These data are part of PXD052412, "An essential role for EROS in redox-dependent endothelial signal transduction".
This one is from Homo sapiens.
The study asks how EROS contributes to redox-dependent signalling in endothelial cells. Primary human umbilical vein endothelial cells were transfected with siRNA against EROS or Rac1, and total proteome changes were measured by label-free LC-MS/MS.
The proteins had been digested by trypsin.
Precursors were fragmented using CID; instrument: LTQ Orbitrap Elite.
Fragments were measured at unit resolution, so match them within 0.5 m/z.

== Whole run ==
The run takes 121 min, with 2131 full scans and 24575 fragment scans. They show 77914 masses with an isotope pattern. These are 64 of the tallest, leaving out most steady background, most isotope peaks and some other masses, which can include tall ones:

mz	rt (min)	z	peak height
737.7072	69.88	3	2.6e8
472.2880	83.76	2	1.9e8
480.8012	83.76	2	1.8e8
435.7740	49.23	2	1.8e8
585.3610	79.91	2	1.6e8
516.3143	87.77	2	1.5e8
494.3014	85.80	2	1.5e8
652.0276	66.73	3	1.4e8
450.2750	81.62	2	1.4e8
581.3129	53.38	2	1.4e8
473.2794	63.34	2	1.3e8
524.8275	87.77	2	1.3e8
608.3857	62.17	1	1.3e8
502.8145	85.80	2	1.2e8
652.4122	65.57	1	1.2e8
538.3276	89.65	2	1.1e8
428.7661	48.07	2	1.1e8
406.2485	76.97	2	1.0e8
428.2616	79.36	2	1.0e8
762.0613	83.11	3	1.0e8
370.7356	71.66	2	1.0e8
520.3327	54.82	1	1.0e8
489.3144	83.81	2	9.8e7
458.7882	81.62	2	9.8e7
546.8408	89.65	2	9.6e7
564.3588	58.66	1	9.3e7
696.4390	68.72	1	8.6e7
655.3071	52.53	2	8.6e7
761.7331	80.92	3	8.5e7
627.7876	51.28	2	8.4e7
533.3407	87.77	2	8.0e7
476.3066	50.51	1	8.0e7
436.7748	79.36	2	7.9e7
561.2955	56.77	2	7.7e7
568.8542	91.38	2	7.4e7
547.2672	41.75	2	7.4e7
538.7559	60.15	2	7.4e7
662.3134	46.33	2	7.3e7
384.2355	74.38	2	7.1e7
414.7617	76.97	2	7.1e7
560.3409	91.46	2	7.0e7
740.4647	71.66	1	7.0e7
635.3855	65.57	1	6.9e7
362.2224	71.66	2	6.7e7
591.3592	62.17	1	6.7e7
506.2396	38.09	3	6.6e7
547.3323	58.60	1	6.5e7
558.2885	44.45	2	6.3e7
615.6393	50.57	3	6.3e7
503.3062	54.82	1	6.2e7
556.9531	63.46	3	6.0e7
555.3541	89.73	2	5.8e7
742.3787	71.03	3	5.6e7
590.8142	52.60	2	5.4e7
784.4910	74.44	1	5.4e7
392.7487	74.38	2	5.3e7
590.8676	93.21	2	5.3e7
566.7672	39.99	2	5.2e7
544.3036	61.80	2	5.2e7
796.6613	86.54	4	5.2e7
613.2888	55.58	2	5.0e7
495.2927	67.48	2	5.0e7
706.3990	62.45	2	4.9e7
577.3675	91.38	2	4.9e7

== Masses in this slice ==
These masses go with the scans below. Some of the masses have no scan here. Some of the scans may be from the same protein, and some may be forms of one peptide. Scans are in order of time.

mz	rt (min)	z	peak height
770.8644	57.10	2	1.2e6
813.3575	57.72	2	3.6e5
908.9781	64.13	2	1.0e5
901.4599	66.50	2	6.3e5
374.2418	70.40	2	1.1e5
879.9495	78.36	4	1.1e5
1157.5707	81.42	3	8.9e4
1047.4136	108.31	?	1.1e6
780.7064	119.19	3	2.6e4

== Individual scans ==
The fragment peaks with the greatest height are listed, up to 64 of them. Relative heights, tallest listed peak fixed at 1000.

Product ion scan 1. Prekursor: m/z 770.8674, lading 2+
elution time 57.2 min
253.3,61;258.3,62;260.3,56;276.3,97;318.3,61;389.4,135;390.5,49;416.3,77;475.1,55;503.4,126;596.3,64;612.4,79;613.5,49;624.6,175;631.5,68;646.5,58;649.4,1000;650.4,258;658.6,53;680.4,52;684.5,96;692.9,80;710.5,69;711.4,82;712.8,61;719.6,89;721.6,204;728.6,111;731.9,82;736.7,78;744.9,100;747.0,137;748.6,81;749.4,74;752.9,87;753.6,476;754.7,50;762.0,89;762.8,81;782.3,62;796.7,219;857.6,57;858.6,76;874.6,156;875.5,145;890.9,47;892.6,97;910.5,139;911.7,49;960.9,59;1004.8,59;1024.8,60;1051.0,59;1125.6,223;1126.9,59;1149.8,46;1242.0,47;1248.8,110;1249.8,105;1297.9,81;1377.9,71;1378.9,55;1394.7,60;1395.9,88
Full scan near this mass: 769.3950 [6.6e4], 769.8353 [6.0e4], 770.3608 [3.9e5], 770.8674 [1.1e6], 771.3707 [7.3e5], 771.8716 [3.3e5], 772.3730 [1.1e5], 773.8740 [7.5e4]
Identified fragments:
  276.3 y2 +EK
  389.4 y3 +L
  649.4 y5 +PY
  796.7 y6 +F
  910.5 y7 +N
  1024.8 y8 +N
  1125.6 y9 +T
  1297.9 y11 +GD
  692.9 y12++ +S
  721.6 y13++ +G
  416.3 b5
  1394.7 b13
  258.3 y2-H2O
  874.6 b9-H2O
  1248.8 b12-NH3
  892.6 b9 or y7-H2O
  762.0 p-H2O++
  390.5 y3 M+1
  650.4 y5 M+1
  911.7 y7 M+1
  1249.8 b12-NH3 M+1
Sequence: VGSGDTNNFPYLEK 99%
Protein: N-acetylneuraminate-9-phosphate synthase (NANS, Q9NR45)

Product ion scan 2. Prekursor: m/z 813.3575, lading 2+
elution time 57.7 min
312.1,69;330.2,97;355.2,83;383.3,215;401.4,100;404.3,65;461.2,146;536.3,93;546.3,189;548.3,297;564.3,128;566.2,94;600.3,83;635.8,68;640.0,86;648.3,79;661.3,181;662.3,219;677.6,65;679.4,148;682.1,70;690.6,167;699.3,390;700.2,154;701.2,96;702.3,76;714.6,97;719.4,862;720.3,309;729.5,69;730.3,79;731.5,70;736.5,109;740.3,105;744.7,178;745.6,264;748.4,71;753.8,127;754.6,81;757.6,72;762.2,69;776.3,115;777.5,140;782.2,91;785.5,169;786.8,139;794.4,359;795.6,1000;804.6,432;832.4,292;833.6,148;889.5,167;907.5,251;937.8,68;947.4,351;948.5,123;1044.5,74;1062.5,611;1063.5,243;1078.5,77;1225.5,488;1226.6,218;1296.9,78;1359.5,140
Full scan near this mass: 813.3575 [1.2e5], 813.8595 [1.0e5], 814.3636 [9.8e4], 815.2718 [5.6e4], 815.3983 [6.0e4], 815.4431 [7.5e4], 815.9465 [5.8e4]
Identified fragments:
  404.3 y3 +HFT
  461.2 y4 +G
  548.3 y5 +S
  662.3 y6 +N
  719.4 y7 +G
  832.4 y8 +L
  947.4 y9 +D
  1062.5 y10 +D
  1225.5 y11 +Y
  699.3 y13++ +TA
  330.2 b3 +LDT
  564.3 b5 +AY
  679.4 b6 +D
  794.4 b7 +D
  907.5 b8 +L
  1078.5 b10 +GN
  1359.5 b13 +SGH
  1044.5 y10-H2O
  312.1 b3-H2O
  383.3 b4-H2O
  546.3 b5-H2O
  661.3 b6-H2O
  776.3 b7-H2O
  889.5 b8-H2O
  536.3 a5
  804.6 p-H2O++
  720.3 y7 M+1
  833.6 y8 M+1
  948.5 y9 M+1
  1063.5 y10 M+1
  1226.6 y11 M+1
Sequence: LDTAYDDLGNSGHFT 99%
Protein: Dipeptidyl peptidase 1 (CTSC, P53634)

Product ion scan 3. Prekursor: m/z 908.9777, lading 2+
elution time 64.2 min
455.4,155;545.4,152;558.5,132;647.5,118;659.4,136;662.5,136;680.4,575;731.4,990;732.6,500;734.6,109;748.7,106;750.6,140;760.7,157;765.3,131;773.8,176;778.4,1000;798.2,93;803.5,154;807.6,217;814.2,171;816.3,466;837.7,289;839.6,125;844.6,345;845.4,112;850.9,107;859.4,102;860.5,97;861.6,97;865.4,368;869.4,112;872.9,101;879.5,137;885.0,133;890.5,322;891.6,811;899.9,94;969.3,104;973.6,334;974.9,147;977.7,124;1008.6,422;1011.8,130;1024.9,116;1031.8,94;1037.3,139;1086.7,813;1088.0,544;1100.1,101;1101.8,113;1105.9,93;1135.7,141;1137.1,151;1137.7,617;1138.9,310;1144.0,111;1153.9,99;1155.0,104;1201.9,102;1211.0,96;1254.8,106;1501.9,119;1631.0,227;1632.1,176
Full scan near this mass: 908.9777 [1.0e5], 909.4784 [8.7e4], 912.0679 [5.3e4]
Identified fragments:
  731.4 y8
  844.6 y9 +L
  1137.7 y12 +PPV
  773.8 y16++
  680.4 b7
  973.6 b10 +PPV
  1086.7 b11 +L
  1254.8 b13 +PA
  1631.0 b17
  816.3 b17++
  662.5 b7-H2O
  845.4 y9 M+1
  1138.9 y12 M+1
  1632.1 b17 M+1
Sequence: AVTLHSAPPVLPADSSSPA 90%
Protein: Mannosyl-oligosaccharide glucosidase (MOGS, Q13724)

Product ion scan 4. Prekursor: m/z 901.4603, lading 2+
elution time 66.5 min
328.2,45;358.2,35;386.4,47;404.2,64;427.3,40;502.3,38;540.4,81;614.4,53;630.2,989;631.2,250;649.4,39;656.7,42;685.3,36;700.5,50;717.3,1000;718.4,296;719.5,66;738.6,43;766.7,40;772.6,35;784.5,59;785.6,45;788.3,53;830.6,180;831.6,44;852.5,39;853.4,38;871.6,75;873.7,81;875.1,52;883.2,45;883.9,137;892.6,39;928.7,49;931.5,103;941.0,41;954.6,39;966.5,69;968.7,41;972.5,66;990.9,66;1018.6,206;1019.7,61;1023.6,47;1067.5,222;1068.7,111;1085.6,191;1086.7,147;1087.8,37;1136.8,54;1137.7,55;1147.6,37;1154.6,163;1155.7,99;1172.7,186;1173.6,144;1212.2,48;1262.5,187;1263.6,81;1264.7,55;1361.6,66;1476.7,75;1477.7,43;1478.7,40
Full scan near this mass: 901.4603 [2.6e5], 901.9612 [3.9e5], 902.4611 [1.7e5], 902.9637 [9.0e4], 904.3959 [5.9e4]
Identified fragments:
  404.2 y3 +EQK
  630.2 y5 +PE
  717.3 y6 +S
  830.6 y7 +L
  931.5 y8 +T
  1018.6 y9 +S
  1147.6 y10 +E
  1262.5 y11 +D
  1361.6 y12 +V
  1476.7 y13 +D
  540.4 b5
  784.5 b7 +DE
  871.6 b8 +S
  972.5 b9 +T
  1085.6 b10 +L
  1172.7 b11 +S
  700.5 y6-NH3
  954.6 b9-H2O
  1067.5 b10-H2O
  1154.6 b11-H2O
  892.6 p-H2O++
  631.2 y5 M+1
  718.4 y6 M+1
  831.6 y7 M+1
  1019.7 y9 M+1
  1068.7 b10-H2O M+1
  1086.7 b10 M+1
  1155.7 b11-H2O M+1
  1173.6 b11 M+1
  1263.6 y11 M+1
  1477.7 y13 M+1
Sequence: LLVDVDESTLSPEEQK 99%
Protein: Splicing factor 3B subunit 1 (SF3B1, O75533)

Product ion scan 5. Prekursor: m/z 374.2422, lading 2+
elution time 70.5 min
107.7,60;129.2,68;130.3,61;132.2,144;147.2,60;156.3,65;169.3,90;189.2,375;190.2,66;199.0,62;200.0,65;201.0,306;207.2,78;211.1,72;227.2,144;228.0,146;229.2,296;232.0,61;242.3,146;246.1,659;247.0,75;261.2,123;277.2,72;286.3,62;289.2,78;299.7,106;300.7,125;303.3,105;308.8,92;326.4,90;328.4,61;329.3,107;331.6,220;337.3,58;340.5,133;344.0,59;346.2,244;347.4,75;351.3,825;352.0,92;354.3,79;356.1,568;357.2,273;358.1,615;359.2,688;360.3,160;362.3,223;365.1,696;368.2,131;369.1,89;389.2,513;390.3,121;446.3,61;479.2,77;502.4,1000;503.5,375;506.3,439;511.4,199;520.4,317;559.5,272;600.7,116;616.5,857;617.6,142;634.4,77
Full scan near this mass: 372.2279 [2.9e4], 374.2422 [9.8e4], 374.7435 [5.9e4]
Identified fragments:
  132.2 y1 +L
  189.2 y2 +G
  246.1 y3 +G
  359.2 y4 +I
  506.3 y5 +F
  242.3 b2 +KL
  389.2 b3 +F
  502.4 b4 +I
  559.5 b5 +G
  616.5 b6 +G
  365.1 p-H2O++
  360.3 y4 M+1
  390.3 b3 M+1
  503.5 b4 M+1
  617.6 b6 M+1
Sequence: KLFIGGL 95%
Protein: Heterogeneous nuclear ribonucleoproteins A2/B1 (HNRNPA2B1, P22626) (or a close relative)

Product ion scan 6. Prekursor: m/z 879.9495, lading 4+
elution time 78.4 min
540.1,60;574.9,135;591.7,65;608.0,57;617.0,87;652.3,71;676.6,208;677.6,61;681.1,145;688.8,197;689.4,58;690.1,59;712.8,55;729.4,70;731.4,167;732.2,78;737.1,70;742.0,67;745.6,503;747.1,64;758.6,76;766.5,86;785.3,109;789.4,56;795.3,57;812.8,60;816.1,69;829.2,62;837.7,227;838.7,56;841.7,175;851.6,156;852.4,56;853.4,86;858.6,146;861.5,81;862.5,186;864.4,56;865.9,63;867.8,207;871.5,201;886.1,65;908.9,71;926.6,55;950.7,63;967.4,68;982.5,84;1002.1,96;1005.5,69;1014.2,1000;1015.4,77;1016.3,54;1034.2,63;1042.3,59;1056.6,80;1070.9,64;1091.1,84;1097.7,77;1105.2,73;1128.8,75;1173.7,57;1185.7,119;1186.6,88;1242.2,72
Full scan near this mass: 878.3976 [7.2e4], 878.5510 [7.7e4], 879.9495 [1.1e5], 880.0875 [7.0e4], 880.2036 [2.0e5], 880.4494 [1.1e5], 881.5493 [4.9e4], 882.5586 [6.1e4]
Identified fragments:
  1014.2 y17++
  676.6 y17+++
  688.8 b13++
  745.6 b14++ +I
Sequence: KPGYHAPVALLNDIPQSTEQYDPFAEHRPPK picked at isotope +1 15% or KPGYHAPVALLNDIPQSTEQ[Deamidated]YDPFAEHRPPK 10% or KPGYHAPVALLNDIPQ[Deamidated]STEQYDPFAEHRPPK 5%
Protein: Splicing factor 3B subunit 1 (SF3B1, O75533), if the peptide is right

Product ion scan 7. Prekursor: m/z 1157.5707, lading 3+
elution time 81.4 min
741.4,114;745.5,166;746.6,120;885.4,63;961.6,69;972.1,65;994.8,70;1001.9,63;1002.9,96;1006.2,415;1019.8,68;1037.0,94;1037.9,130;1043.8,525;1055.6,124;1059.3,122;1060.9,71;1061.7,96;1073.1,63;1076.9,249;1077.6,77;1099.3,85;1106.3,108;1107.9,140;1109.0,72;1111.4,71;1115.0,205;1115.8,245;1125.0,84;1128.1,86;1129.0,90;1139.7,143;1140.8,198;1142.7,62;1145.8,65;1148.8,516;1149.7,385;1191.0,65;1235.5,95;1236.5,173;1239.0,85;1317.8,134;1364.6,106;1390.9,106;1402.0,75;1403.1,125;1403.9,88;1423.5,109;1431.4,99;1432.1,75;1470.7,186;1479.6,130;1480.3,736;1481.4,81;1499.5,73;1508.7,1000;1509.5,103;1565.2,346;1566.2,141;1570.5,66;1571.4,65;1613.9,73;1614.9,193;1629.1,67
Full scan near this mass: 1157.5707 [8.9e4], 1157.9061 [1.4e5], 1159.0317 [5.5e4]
Identified fragments:
  745.5 y7
  1037.0 y19++
  1431.4 y25++
  1479.6 y26++ +P
  1508.7 y27++ +G
  1006.2 y27+++
  1565.2 y28++ +L
  1043.8 y28+++
  1076.9 y29+++ +V
  1470.7 b13
  1148.8 b20++
  1139.7 b20-H2O++
  1403.1 b25-H2O++
  1235.5 b11-NH3 or y22++
Sequence: GWVLGPN[Deamidated]NYYSFASQQQKPEDTTIPSTELAK 10% or GWVLGPNN[Deamidated]YYSFASQQQKPEDTTIPSTELAK 5% or GWVLGPNNYYSFASQQQ[Deamidated]KPEDTTIPSTELAK 5% or GWVLGPNNYYSFASQQQKPEDTTIPSTELAK picked at isotope +1 5%
Protein: 26S proteasome non-ATPase regulatory subunit 8 (PSMD8, P48556), if the peptide is right

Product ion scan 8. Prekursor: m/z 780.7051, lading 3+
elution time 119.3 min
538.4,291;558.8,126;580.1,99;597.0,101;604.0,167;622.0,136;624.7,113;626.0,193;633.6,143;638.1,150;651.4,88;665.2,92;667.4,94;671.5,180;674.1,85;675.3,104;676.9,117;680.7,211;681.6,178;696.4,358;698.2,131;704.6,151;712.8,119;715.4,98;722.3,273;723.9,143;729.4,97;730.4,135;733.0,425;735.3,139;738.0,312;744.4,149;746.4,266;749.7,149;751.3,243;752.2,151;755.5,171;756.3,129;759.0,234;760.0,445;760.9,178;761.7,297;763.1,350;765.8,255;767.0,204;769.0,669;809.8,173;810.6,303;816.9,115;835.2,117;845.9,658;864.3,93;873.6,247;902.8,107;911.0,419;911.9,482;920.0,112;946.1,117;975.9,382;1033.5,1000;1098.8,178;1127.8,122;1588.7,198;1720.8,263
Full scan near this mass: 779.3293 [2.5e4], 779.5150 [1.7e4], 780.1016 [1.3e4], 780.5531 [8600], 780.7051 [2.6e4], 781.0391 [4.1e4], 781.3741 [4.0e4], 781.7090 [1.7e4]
Identified fragments:
  538.4 y4
  864.3 y7 +LNV
  809.8 y13++
  845.9 y14++ +A
  911.0 y15++ +M
  975.9 y16++ +E
  1033.5 y17++ +D
  1098.8 y18++ +M
  733.0 y18+++
  722.3 b7
  597.0 b11-H2O++
Sequence: SGMDEMAVEFLHELNVPFFK 99%
Protein: N-acetylneuraminate-9-phosphate synthase (NANS, Q9NR45)

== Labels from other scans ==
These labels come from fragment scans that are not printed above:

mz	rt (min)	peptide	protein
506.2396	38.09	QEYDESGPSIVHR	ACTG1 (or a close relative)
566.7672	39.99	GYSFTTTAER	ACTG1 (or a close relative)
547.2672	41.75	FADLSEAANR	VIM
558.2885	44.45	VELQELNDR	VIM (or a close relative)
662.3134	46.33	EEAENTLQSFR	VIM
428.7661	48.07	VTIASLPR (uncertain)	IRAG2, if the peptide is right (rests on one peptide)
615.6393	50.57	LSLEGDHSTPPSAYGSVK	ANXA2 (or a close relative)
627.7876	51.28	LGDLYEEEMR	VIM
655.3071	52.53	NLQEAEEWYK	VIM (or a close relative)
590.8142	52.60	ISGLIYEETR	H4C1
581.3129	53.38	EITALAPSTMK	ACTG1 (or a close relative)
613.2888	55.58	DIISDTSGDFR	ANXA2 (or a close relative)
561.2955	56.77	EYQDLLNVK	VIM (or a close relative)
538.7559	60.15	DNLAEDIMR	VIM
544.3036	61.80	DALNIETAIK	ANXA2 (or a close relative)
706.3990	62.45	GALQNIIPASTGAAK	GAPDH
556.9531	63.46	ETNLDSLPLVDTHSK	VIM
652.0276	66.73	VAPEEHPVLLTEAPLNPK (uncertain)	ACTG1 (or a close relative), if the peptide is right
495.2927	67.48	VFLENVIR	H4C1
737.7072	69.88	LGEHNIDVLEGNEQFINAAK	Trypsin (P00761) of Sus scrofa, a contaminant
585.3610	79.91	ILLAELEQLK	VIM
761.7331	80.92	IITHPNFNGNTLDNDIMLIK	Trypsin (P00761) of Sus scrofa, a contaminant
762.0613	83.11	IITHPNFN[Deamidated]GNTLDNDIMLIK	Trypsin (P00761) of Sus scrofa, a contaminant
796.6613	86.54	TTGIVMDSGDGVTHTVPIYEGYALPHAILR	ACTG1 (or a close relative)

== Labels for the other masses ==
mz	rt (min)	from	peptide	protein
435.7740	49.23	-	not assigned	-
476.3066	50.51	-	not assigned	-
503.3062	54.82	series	likely an ethoxylated polymer, in a series 44.026 Da apart in neutral mass	-
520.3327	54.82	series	likely an ethoxylated polymer, in a series 44.026 Da apart in neutral mass	-
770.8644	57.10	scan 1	VGSGDTNNFPYLEK	NANS
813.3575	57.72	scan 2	LDTAYDDLGNSGHFT	CTSC
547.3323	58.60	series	likely an ethoxylated polymer, in a series 44.026 Da apart in neutral mass	-
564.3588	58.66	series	likely an ethoxylated polymer, in a series 44.026 Da apart in neutral mass	-
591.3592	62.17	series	likely an ethoxylated polymer, in a series 44.026 Da apart in neutral mass	-
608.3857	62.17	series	likely an ethoxylated polymer, in a series 44.026 Da apart in neutral mass	-
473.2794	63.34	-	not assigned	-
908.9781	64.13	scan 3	AVTLHSAPPVLPADSSSPA	MOGS
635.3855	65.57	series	likely an ethoxylated polymer, in a series 44.026 Da apart in neutral mass	-
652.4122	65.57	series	likely an ethoxylated polymer, in a series 44.026 Da apart in neutral mass	-
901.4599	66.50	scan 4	LLVDVDESTLSPEEQK	SF3B1
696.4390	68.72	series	likely an ethoxylated polymer, in a series 44.026 Da apart in neutral mass	-
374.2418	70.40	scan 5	KLFIGGL	HNRNPA2B1 (or a close relative)
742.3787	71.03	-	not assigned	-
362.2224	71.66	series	likely an ethoxylated polymer, in a series 44.026 Da apart in neutral mass	-
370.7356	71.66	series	likely an ethoxylated polymer, in a series 44.026 Da apart in neutral mass	-
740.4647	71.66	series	likely an ethoxylated polymer, in a series 44.026 Da apart in neutral mass	-
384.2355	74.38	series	likely an ethoxylated polymer, in a series 44.026 Da apart in neutral mass	-
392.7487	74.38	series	likely an ethoxylated polymer, in a series 44.026 Da apart in neutral mass	-
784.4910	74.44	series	likely an ethoxylated polymer, in a series 44.026 Da apart in neutral mass	-
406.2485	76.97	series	likely an ethoxylated polymer, in a series 44.026 Da apart in neutral mass	-
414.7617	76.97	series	likely an ethoxylated polymer, in a series 44.026 Da apart in neutral mass	-
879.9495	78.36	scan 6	KPGYHAPVALLNDIPQSTEQYDPFAEHRPPK picked at isotope +1 (only a guess)	SF3B1, if the peptide is right
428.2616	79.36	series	likely an ethoxylated polymer, in a series 44.026 Da apart in neutral mass	-
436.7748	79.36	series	likely an ethoxylated polymer, in a series 44.026 Da apart in neutral mass	-
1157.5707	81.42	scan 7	GWVLGPN[Deamidated]NYYSFASQQQKPEDTTIPSTELAK (only a guess)	PSMD8, if the peptide is right
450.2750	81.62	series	likely an ethoxylated polymer, in a series 44.026 Da apart in neutral mass	-
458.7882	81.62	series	likely an ethoxylated polymer, in a series 44.026 Da apart in neutral mass	-
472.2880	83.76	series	likely an ethoxylated polymer, in a series 44.026 Da apart in neutral mass	-
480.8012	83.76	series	likely an ethoxylated polymer, in a series 44.026 Da apart in neutral mass	-
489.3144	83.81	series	likely an ethoxylated polymer, in a series 44.026 Da apart in neutral mass	-
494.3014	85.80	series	likely an ethoxylated polymer, in a series 44.026 Da apart in neutral mass	-
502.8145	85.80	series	likely an ethoxylated polymer, in a series 44.026 Da apart in neutral mass	-
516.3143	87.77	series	likely an ethoxylated polymer, in a series 44.026 Da apart in neutral mass	-
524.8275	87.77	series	likely an ethoxylated polymer, in a series 44.026 Da apart in neutral mass	-
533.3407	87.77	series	likely an ethoxylated polymer, in a series 44.026 Da apart in neutral mass	-
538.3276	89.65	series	likely an ethoxylated polymer, in a series 44.026 Da apart in neutral mass	-
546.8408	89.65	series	likely an ethoxylated polymer, in a series 44.026 Da apart in neutral mass	-
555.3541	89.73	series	likely an ethoxylated polymer, in a series 44.026 Da apart in neutral mass	-
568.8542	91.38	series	likely an ethoxylated polymer, in a series 44.026 Da apart in neutral mass	-
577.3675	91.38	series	likely an ethoxylated polymer, in a series 44.026 Da apart in neutral mass	-
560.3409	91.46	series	likely an ethoxylated polymer, in a series 44.026 Da apart in neutral mass	-
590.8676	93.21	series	likely an ethoxylated polymer, in a series 44.026 Da apart in neutral mass	-
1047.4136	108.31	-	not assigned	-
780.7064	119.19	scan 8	SGMDEMAVEFLHELNVPFFK	NANS

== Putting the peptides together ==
- Scans 1 and 8: 2 peptides of N-acetylneuraminate-9-phosphate synthase (NANS, Q9NR45). These scans cover residues 112-145 of its 359 residues.